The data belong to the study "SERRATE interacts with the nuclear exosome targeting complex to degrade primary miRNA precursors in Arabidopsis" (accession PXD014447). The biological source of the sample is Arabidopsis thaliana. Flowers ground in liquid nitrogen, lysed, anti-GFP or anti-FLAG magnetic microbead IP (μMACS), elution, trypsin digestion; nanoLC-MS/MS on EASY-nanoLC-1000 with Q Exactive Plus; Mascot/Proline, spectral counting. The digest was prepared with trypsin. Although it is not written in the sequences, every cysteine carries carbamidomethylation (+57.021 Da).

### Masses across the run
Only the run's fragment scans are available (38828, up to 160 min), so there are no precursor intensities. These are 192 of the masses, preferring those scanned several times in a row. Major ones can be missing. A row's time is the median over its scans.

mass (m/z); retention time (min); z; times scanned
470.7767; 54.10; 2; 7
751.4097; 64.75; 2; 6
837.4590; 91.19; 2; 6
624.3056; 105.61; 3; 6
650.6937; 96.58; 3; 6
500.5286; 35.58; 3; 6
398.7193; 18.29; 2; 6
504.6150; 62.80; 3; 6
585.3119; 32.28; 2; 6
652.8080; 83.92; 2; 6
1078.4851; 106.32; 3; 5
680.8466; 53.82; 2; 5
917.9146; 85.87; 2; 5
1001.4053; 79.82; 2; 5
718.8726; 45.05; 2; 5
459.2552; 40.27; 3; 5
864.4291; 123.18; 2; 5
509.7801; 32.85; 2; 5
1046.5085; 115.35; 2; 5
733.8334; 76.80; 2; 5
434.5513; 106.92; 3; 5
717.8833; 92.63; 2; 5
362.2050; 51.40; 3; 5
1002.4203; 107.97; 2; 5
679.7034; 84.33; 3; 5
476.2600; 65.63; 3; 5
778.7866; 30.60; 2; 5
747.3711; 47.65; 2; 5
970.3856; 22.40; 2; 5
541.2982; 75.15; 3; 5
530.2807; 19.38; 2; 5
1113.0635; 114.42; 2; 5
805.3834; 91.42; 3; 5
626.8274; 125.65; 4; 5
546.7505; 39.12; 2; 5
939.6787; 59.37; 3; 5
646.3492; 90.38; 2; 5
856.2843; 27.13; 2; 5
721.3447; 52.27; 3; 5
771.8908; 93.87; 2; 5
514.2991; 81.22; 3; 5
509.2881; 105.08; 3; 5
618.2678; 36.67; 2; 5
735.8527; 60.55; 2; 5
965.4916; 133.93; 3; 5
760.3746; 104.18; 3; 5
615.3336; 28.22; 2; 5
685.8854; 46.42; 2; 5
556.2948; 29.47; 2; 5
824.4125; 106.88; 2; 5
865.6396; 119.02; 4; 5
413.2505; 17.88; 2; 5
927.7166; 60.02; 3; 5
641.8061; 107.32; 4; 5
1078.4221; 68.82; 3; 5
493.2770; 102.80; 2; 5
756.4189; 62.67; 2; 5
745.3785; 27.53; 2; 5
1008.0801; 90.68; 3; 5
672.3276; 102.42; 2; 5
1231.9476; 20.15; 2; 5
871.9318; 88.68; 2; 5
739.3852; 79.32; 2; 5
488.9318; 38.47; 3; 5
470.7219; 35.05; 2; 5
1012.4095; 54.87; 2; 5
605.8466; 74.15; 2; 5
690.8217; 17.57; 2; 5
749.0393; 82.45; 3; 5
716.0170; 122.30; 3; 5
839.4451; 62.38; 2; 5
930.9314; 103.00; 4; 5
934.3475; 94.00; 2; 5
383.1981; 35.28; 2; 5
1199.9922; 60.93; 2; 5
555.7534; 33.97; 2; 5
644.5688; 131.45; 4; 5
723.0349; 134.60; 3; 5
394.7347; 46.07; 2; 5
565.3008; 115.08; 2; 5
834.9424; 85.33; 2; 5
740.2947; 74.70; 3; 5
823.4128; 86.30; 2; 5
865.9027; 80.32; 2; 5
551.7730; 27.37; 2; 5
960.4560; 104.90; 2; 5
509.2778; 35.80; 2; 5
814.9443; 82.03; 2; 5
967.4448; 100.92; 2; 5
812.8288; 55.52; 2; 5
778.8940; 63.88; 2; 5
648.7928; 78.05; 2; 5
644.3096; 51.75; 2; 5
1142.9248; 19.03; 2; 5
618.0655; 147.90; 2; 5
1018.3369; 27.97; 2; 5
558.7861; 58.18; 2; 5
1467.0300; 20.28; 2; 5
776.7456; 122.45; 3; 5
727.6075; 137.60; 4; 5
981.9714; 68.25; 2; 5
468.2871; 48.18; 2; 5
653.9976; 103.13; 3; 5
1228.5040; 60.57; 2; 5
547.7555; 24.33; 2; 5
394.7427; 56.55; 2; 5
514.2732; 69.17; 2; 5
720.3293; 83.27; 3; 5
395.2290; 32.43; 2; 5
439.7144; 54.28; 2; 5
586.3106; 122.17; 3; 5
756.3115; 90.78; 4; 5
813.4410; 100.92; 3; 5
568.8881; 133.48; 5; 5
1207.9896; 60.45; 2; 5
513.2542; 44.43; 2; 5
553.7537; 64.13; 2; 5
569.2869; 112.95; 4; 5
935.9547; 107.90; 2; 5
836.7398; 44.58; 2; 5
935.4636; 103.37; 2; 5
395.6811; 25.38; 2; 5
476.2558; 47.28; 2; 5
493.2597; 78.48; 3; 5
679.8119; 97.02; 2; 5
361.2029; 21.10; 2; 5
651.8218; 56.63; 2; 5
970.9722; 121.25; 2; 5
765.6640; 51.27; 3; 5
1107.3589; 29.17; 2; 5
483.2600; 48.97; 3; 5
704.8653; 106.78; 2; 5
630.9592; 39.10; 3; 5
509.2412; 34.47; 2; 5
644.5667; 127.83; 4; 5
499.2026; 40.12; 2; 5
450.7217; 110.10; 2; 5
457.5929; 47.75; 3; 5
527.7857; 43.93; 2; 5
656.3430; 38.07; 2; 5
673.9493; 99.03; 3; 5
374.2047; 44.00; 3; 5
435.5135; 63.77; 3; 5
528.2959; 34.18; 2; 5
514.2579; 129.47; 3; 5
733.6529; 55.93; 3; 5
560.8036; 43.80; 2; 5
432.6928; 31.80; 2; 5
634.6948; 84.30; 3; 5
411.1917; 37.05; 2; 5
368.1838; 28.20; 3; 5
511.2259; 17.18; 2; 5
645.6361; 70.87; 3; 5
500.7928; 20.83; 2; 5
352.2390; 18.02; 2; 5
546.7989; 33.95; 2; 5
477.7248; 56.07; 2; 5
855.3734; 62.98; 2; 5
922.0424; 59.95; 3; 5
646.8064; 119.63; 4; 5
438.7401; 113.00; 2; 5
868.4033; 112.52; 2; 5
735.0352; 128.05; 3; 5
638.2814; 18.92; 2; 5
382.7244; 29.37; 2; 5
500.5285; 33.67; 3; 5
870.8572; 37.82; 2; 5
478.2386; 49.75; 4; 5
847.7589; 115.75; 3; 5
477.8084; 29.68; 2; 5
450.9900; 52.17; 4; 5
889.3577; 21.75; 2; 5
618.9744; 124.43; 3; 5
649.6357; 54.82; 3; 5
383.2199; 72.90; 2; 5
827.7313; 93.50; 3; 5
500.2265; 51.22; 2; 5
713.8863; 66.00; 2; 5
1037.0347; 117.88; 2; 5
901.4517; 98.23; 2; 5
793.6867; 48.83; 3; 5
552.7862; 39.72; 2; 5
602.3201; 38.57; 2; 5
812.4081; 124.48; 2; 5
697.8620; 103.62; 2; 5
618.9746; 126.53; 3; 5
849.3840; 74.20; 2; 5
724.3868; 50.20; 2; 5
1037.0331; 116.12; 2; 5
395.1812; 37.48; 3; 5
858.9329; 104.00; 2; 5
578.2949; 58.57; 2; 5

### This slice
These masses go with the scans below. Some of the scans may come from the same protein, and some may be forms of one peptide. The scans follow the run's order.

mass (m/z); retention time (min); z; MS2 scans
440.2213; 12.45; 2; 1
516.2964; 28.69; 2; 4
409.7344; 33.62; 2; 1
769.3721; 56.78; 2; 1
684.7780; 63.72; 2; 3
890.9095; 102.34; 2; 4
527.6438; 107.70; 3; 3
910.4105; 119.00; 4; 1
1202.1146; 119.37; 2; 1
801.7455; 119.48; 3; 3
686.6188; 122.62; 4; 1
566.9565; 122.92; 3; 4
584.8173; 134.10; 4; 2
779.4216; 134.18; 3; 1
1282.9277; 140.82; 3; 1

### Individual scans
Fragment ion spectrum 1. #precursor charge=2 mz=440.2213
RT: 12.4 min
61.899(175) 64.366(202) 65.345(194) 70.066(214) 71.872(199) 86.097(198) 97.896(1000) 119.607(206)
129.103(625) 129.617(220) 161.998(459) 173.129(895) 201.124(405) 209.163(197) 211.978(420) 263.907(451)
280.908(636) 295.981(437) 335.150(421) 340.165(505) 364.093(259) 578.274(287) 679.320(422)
Top hit: SLTKDCR
P(correct): 0.50
Source protein: Heat shock 70 kDa protein BIP2 (BIP2, Q39043) (or a close relative), if the peptide is right
Identified fragments:
86.097 imm. L/I
173.129 a2
201.124 b2
335.150 y2
340.165 y5++
578.274 y4
679.320 y5

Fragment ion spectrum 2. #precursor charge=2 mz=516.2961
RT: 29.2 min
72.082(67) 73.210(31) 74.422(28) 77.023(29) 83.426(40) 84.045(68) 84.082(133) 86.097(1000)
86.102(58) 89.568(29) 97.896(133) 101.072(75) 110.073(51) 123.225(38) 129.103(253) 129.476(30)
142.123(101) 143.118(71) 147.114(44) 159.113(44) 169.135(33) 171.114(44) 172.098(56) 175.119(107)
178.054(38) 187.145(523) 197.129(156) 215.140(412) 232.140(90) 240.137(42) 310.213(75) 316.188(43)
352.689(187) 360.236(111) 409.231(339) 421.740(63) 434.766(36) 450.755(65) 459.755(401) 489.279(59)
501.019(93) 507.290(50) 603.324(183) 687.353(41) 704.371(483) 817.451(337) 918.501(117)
Top hit: ITITNEKGR
P(correct): 0.99
Source protein: Heat shock 70 kDa protein BIP2 (BIP2, Q39043) (or a close relative)
Identified fragments:
84.045 imm. E-H2O
84.082 imm. K-NH3
86.097 imm. L/I
175.119 y1
187.145 a2
197.129 b2-H2O
215.140 b2
232.140 y2
310.213 b3-H2O
316.188 int. TIT
352.689 y6++
360.236 y3
409.231 y7++
459.755 y8++
489.279 y4
507.290 precursor-H2O++
603.324 y5
704.371 y6
817.451 y7
918.501 y8

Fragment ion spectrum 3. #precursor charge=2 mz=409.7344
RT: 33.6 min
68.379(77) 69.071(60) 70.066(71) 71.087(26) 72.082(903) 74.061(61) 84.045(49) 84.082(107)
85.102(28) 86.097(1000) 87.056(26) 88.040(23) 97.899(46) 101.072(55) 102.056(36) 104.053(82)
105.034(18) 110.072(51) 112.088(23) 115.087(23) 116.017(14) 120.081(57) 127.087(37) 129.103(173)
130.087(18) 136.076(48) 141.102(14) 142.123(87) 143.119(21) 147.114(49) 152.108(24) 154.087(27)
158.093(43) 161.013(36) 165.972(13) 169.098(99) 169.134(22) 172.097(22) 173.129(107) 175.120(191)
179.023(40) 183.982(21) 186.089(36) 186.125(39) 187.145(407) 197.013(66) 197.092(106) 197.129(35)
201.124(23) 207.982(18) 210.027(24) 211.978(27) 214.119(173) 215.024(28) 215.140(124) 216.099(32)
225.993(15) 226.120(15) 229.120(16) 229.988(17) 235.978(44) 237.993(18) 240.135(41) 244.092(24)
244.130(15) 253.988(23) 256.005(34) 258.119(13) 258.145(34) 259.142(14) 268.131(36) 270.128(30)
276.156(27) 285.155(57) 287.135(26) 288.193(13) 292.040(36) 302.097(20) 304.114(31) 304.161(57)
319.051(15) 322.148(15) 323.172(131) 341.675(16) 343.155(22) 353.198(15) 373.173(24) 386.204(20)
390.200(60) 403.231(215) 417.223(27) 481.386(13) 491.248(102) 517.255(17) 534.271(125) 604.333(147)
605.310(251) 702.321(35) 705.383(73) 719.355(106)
Relative to scan 2, this peptide measures about 213.12 Da lighter. The peaks in common include that scan's b2. Shifted by that mass: scan 2's y3 to 147.114 (y1 here), y4 to 276.156 (y2 here), y5 to 390.200 (y3 here), y6 to 491.248 (y4 here), y7 to 604.333 (y5 here).
Top hit: ITITNEK
P(correct): 0.99
Source protein: Heat shock 70 kDa protein BIP2 (BIP2, Q39043) (or a close relative)
Identified fragments:
74.061 imm. T
84.045 imm. E-H2O
84.082 imm. K-NH3
86.097 imm. L/I
87.056 imm. N
102.056 imm. E
129.103 y1-H2O
130.087 y1-NH3
147.114 y1
187.145 a2
197.129 b2-H2O
215.140 b2
258.145 y2-H2O
276.156 y2
353.198 y6++
373.173 y3-NH3
390.200 y3
491.248 y4
604.333 y5
705.383 y6
Likely interfering peptide: VNAMVER/2 at m/z 409.71, with y1 175.120, b2 214.119, b3 285.155, y2 304.161, y3 403.231, y4 534.271, y5 605.310, y6 719.355

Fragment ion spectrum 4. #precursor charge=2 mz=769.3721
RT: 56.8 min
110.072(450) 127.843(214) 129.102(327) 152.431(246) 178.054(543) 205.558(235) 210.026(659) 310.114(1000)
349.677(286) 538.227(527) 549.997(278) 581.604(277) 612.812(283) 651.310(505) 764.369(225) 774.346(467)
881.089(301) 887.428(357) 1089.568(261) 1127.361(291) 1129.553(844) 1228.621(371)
Top hit: N(+0.98)GHVEIIANDQGNR
P(correct): 0.85
Source protein: Heat shock 70 kDa protein BIP2 (BIP2, Q39043) (or a close relative)
Identified fragments:
110.072 imm. H
310.114 b3
538.227 b5
651.310 b6
774.346 y7
887.428 y8
1129.553 y10
1228.621 y11

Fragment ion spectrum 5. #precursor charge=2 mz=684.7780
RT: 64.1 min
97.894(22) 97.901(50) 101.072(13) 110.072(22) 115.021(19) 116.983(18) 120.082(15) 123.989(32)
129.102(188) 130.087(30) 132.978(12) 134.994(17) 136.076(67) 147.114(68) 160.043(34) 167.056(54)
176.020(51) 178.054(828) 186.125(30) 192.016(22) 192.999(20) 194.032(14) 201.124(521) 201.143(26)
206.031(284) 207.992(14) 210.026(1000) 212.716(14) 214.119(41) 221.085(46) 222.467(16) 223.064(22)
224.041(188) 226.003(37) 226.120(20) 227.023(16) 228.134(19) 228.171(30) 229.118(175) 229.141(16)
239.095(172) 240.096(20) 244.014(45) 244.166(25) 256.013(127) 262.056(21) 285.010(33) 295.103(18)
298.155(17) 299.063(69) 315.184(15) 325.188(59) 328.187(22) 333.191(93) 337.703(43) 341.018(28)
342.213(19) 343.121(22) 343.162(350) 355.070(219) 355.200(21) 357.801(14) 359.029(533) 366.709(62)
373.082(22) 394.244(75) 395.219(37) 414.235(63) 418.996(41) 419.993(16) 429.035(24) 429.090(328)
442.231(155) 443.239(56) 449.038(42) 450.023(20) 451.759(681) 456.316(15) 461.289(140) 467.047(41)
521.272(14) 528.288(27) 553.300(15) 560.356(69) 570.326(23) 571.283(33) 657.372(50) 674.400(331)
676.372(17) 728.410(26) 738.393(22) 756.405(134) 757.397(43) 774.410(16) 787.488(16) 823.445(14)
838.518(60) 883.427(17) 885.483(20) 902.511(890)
Top hit: not identified

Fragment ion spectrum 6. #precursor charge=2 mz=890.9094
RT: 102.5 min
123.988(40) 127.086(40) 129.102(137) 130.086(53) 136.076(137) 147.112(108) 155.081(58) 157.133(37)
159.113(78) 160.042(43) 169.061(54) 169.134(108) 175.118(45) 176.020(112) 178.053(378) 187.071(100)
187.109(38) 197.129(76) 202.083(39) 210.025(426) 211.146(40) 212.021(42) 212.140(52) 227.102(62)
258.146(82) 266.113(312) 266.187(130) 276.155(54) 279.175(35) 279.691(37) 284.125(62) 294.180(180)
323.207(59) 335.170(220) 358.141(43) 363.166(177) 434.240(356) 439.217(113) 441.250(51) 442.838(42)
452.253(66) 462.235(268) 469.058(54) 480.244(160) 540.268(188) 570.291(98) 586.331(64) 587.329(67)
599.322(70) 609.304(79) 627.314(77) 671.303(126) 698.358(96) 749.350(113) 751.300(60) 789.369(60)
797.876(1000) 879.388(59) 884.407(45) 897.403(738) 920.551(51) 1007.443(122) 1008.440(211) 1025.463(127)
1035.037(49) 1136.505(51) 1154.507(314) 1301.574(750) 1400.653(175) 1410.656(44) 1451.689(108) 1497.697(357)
Top hit: EGPPVFEQPEMTYEK
P(correct): 0.99
Source protein: Ribulose bisphosphate carboxylase/oxygenase activase, chloroplastic (RCA, P10896)
Identified fragments:
127.086 int. GP-CO
129.102 y1-H2O
130.086 y1-NH3
136.076 imm. Y
147.112 y1
155.081 int. GP
169.061 b2-H2O
169.134 int. PV-CO
187.071 b2
197.129 int. PV
227.102 int. PE
258.146 y2-H2O
266.113 b3-H2O
276.155 y2
284.125 b3
294.180 int. PPV
358.141 int. PEM
363.166 b4-H2O
439.217 y3
441.250 int. PPVF
452.253 a5
462.235 b5-H2O
480.244 b5
540.268 y4
570.291 int. PPVFE
599.322 a6
609.304 b6-H2O
627.314 b6
671.303 y5
749.350 y12++
751.300 int. PEMTYE
789.369 y13-NH3++
797.876 y13++
879.388 y7-H2O
884.407 b8
897.403 y7
1007.443 y8-H2O
1008.440 y8-NH3
1025.463 y8
1136.505 y9-H2O
1154.507 y9
1301.574 y10
1400.653 y11
1497.697 y12

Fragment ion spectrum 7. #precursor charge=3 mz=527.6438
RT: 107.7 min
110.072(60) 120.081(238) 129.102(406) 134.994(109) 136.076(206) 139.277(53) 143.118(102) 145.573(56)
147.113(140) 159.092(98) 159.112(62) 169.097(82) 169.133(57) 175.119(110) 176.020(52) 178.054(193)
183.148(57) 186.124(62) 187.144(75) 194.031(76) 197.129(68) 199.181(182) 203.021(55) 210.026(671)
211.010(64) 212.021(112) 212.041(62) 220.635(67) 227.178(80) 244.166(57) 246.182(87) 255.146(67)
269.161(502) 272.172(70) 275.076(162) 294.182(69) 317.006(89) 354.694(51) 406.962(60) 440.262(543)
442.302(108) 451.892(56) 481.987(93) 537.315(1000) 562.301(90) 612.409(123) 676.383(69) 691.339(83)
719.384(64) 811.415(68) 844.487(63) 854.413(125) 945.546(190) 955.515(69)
Top hit: LLGKFDLTGVPPAPR
P(correct): 0.90
Source protein: Heat shock 70 kDa protein BIP2 (BIP2, Q39043)
Identified fragments:
120.081 imm. F
169.097 int. PA
169.133 int. VP-CO
175.119 y1
186.124 int. GK
197.129 int. VP
199.181 a2
220.635 y4++
227.178 b2
255.146 y2-NH3
269.161 y5++
272.172 y2
294.182 int. VPP
440.262 y4
537.315 y5
676.383 y7-NH3
945.546 b9

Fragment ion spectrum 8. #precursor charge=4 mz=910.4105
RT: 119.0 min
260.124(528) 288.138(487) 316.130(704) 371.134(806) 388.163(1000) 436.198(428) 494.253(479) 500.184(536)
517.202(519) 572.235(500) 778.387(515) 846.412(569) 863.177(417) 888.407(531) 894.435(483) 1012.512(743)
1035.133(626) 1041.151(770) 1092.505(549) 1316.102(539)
Top hit: no confident match

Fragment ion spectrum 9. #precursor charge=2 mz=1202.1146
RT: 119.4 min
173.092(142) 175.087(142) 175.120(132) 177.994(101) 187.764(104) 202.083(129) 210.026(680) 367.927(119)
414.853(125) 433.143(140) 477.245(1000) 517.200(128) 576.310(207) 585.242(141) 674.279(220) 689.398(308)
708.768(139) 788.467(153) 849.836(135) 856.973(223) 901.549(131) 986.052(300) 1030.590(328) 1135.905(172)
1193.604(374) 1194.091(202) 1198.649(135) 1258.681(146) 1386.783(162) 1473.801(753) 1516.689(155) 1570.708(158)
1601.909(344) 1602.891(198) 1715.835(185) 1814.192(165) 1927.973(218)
Top hit: AMDDAGLQKSQIDEIVLVGGSTR
P(correct): 0.99
Source protein: Heat shock 70 kDa protein BIP2 (BIP2, Q39043) (or a close relative)
Identified fragments:
175.087 a2
175.120 y1
202.083 int. GGS
433.143 b4
477.245 y5
576.310 y6
674.279 b7
689.398 y7
788.467 y8
856.973 y16-NH3++
901.549 y9
986.052 y19++
1030.590 y10
1193.604 precursor-NH3++
1258.681 y12
1386.783 y13
1473.801 y14
1601.909 y15

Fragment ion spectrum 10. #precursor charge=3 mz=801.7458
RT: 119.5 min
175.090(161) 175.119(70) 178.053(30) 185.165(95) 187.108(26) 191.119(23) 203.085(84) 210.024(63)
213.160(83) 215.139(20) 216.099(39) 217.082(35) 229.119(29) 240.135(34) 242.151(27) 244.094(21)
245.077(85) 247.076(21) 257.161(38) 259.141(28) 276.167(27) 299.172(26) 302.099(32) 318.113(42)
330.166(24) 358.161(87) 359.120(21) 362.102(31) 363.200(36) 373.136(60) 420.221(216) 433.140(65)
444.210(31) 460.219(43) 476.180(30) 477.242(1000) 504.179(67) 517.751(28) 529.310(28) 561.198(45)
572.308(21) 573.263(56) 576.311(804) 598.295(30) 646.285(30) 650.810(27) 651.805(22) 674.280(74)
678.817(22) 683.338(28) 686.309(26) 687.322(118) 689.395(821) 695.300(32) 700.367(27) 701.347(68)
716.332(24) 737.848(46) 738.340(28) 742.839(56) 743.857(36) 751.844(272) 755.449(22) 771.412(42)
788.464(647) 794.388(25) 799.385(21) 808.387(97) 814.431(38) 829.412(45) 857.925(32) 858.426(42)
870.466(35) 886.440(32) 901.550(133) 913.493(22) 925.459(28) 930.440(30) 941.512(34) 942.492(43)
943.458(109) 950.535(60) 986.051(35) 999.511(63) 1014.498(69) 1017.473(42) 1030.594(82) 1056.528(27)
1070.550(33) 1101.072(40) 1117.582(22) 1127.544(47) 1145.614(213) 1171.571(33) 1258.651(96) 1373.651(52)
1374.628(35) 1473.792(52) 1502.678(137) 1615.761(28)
The same neutral mass as scan 9, at another charge and at about the same time. Shared peaks include scan 9's y5, y6, y7, y8, y9, y10, y14 and y19++.
Top hit: AMDDAGLQKSQIDEIVLVGGSTR
P(correct): 0.99
Source protein: Heat shock 70 kDa protein BIP2 (BIP2, Q39043) (or a close relative)
Identified fragments:
175.090 a2
175.119 y1
185.165 int. IV-CO
203.085 b2
213.160 int. IV
216.099 int. SQ
217.082 int. DE-CO
229.119 int. ID
242.151 int. LQ
244.094 int. DAG
245.077 int. DE
247.076 int. MD
257.161 int. QK
259.141 y2-NH3
276.167 y2
299.172 int. GLQ
302.099 int. DDA
318.113 b3
358.161 int. IDE
359.120 int. DDAG
362.102 int. MDD
363.200 y3
420.221 y4
433.140 b4
444.210 int. SQID
460.219 y5-NH3
476.180 a5
477.242 y5
504.179 b5
561.198 b6
573.263 b11++
576.311 y6
646.285 a7
674.280 b7
678.817 b13-NH3++
687.322 b13++
689.395 y7
742.839 b14-H2O++
751.844 b14++
788.464 y8
799.385 b15-H2O++
808.387 b15++
857.925 b16++
858.426 b16++ iso1
901.550 y9
930.440 b9
950.535 y18++
986.051 y19++
1017.473 b10
1030.594 y10
1101.072 y21++
1145.614 y11
1373.651 b13
1473.792 y14
1502.678 b14
1615.761 b15

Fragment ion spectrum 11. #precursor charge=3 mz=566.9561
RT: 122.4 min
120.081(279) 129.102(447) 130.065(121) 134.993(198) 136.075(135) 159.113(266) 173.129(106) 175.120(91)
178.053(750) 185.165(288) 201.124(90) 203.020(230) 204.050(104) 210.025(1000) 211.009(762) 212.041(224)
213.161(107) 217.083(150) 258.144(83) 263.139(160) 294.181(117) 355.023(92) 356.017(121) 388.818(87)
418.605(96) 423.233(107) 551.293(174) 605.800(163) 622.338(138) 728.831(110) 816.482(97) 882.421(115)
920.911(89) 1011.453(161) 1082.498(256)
Top hit: LVFEKAEEMAQTFR
P(correct): 0.99
Source protein: Small ribosomal subunit protein bS1c (RPS1, Q93VC7)
Identified fragments:
120.081 imm. F
175.120 y1
185.165 a2
213.161 b2
423.233 y3
551.293 y4
605.800 y10++
622.338 y5
882.421 y7
1011.453 y8
1082.498 y9

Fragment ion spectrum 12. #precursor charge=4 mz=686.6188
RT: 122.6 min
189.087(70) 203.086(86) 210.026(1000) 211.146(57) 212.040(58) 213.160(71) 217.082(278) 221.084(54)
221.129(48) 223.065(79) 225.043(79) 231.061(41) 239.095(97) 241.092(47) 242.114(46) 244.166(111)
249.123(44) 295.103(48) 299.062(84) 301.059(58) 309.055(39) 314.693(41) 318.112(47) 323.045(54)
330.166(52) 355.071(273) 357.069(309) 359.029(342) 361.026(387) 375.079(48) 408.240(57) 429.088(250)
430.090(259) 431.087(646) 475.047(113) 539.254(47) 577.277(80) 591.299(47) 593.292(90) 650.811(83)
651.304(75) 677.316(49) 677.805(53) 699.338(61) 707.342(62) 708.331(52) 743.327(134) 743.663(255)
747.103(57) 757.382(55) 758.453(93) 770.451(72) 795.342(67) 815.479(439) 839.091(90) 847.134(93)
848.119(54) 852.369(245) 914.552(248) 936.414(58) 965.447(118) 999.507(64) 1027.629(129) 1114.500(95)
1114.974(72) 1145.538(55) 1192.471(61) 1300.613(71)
Top hit: AMDDAGLQKSQIDEIVLVGGSTRIPK via the M+2 peak
P(correct): 0.90
Source protein: Heat shock 70 kDa protein BIP2 (BIP2, Q39043) (or a close relative)
Identified fragments:
203.086 b2
244.166 y2
318.112 b3
408.240 y8++
743.327 b14-NH3++
758.453 y7
770.451 y22+++
815.479 y8
847.134 y24+++
914.552 y9
1027.629 y10
1145.538 b11

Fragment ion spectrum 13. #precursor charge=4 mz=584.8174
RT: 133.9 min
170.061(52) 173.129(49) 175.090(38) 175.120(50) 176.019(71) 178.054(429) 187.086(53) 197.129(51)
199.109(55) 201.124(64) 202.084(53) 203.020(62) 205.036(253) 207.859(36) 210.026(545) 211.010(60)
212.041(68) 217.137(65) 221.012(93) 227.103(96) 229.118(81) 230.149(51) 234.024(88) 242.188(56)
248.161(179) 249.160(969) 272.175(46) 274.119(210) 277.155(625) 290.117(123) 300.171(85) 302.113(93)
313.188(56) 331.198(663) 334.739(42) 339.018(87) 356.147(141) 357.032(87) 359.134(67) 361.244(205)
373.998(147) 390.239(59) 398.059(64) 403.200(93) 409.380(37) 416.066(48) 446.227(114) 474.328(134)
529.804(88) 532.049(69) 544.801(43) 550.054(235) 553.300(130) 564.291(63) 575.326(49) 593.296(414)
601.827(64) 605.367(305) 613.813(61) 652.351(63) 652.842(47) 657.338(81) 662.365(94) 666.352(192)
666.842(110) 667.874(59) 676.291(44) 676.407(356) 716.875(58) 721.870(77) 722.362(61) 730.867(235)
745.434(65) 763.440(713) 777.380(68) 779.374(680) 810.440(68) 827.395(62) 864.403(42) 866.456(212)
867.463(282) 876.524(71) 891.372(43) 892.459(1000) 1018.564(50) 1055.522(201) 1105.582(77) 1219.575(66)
Top hit: IKDGETKVFSPEEISAMILTK
P(correct): 0.99
Source protein: Heat shock 70 kDa protein BIP2 (BIP2, Q39043) (or a close relative)
Identified fragments:
199.109 b4-NH3++
230.149 y2-H2O
242.188 b2
248.161 y2
290.117 int. SAM
356.147 int. PEE
361.244 y3
403.200 int. ISAM
474.328 y4
553.300 b10++
601.827 b11++
605.367 y5
657.338 b12-H2O++
666.352 b12++
676.407 y6
721.870 b13-H2O++
722.362 b13-NH3++
730.867 b13++
745.434 y7-H2O
763.440 y7
866.456 b16++
876.524 y8
1018.564 b9
1105.582 b10

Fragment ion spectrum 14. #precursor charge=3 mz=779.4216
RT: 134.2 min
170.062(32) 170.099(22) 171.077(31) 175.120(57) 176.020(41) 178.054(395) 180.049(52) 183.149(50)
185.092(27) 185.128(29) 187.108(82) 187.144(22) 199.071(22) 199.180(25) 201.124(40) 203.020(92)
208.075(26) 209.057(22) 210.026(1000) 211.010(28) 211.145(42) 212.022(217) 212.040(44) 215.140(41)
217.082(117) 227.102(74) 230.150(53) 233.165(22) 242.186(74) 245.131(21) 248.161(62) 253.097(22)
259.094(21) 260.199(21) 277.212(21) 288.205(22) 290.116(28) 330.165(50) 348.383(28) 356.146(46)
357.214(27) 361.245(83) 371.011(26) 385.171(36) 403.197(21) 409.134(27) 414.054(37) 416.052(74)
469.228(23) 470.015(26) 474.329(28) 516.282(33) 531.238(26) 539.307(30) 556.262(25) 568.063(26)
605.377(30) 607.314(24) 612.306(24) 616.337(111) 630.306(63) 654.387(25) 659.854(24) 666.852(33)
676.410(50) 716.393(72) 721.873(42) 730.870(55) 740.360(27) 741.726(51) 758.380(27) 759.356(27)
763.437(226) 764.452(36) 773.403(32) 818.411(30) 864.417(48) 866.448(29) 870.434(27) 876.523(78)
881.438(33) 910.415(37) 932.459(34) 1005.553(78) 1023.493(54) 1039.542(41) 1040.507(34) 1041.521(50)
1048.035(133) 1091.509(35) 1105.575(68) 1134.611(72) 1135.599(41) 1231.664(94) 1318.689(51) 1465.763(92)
Same neutral mass as scan 13, in a different charge state and at about the same time. The peaks in common include that scan's b16++, y2, y3, y4, y5, y6, y7 and y8.
Top hit: IKDGETKVFSPEEISAMILTK
P(correct): 0.99
Source protein: Heat shock 70 kDa protein BIP2 (BIP2, Q39043) (or a close relative)
Identified fragments:
230.150 y2-H2O
242.186 b2
248.161 y2
290.116 int. SAM
330.165 int. EIS
356.146 int. PEE
357.214 b3
361.245 y3
469.228 int. PEEI
474.329 y4
556.262 int. PEEIS
605.377 y5
616.337 y11++
659.854 y12++
676.410 y6
721.873 b13-H2O++
730.870 b13++
741.726 y20+++
763.437 y7
866.448 b16++
876.523 y8
1005.553 y9
1048.035 y19++
1134.611 y10
1231.664 y11
1318.689 y12
1465.763 y13

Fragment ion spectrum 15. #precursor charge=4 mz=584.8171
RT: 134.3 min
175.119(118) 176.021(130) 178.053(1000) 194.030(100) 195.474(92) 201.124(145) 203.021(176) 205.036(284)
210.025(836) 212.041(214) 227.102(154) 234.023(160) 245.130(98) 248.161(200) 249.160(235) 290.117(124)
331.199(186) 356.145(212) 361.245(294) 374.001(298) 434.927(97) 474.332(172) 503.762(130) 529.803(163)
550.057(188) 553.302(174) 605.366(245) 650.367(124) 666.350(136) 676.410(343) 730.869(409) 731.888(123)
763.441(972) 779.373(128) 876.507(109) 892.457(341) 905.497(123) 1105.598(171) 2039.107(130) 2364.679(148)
The same precursor as scan 13 and at about the same time. The peaks in common include scan 13's b12++, b13++, y2, y3, y4, y5, y6 and y7.
Top hit: IKDGETKVFSPEEISAMILTK
P(correct): 0.90
Source protein: Heat shock 70 kDa protein BIP2 (BIP2, Q39043) (or a close relative)
Identified fragments:
248.161 y2
290.117 int. SAM
356.145 int. PEE
361.245 y3
474.332 y4
553.302 b10++
605.366 y5
666.350 b12++
676.410 y6
730.869 b13++
763.441 y7
1105.598 b10

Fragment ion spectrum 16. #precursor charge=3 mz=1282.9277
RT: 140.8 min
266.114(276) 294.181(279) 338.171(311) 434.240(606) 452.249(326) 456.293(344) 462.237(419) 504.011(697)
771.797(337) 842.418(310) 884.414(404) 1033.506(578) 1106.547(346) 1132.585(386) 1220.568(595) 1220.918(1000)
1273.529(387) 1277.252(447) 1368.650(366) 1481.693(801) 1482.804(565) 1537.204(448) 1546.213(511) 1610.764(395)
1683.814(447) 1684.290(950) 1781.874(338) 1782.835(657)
Top hit: EGPPVFEQ(+0.98)PEMTYEKLMEYGNMLVMEQENVKR
P(correct): 0.85
Source protein: Ribulose bisphosphate carboxylase/oxygenase activase, chloroplastic (RCA, P10896)
Identified fragments:
266.114 b3-H2O
294.181 int. PPV
462.237 b5-H2O
1033.506 y8
1106.547 y18++
1132.585 y9
1277.252 precursor-NH3+++
1368.650 y22++
1481.693 y24++
1537.204 y25-H2O++
1546.213 y25++
1610.764 y26++
1684.290 y27++

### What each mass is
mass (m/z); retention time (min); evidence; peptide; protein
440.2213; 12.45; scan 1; SLTKDCR (only a guess); BIP2 (or a close relative), if the peptide is right
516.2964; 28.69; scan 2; ITITNEKGR; BIP2 (or a close relative)
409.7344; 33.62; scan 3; ITITNEK; BIP2 (or a close relative)
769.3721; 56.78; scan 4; N(+0.98)GHVEIIANDQGNR; BIP2 (or a close relative)
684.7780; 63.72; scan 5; unknown; -
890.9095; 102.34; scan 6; EGPPVFEQPEMTYEK; RCA
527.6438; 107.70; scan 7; LLGKFDLTGVPPAPR; BIP2
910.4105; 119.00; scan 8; unknown; -
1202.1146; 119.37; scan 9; AMDDAGLQKSQIDEIVLVGGSTR; BIP2 (or a close relative)
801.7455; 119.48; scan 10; AMDDAGLQKSQIDEIVLVGGSTR; BIP2 (or a close relative)
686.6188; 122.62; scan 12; AMDDAGLQKSQIDEIVLVGGSTRIPK via the M+2 peak; BIP2 (or a close relative)
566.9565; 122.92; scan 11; LVFEKAEEMAQTFR; RPS1
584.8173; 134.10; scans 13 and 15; IKDGETKVFSPEEISAMILTK; BIP2 (or a close relative)
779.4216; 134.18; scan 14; IKDGETKVFSPEEISAMILTK; BIP2 (or a close relative)
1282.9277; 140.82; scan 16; EGPPVFEQ(+0.98)PEMTYEKLMEYGNMLVMEQENVKR; RCA

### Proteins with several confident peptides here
- Scans 2, 3, 4, 7, 9, 10, 12, 13, 14 and 15: 7 peptides of Heat shock 70 kDa protein BIP2 (BIP2, Q39043). These scans cover residues 54-67, 138-158, 351-376, 486-500 and 532-540 of its 668 residues. 6 of the peptides could also come from a close relative. Scan 1 may belong here too.
- Scans 6 and 16: 2 peptides of Ribulose bisphosphate carboxylase/oxygenase activase, chloroplastic (RCA, P10896). These scans cover residues 378-409 of its 474 residues.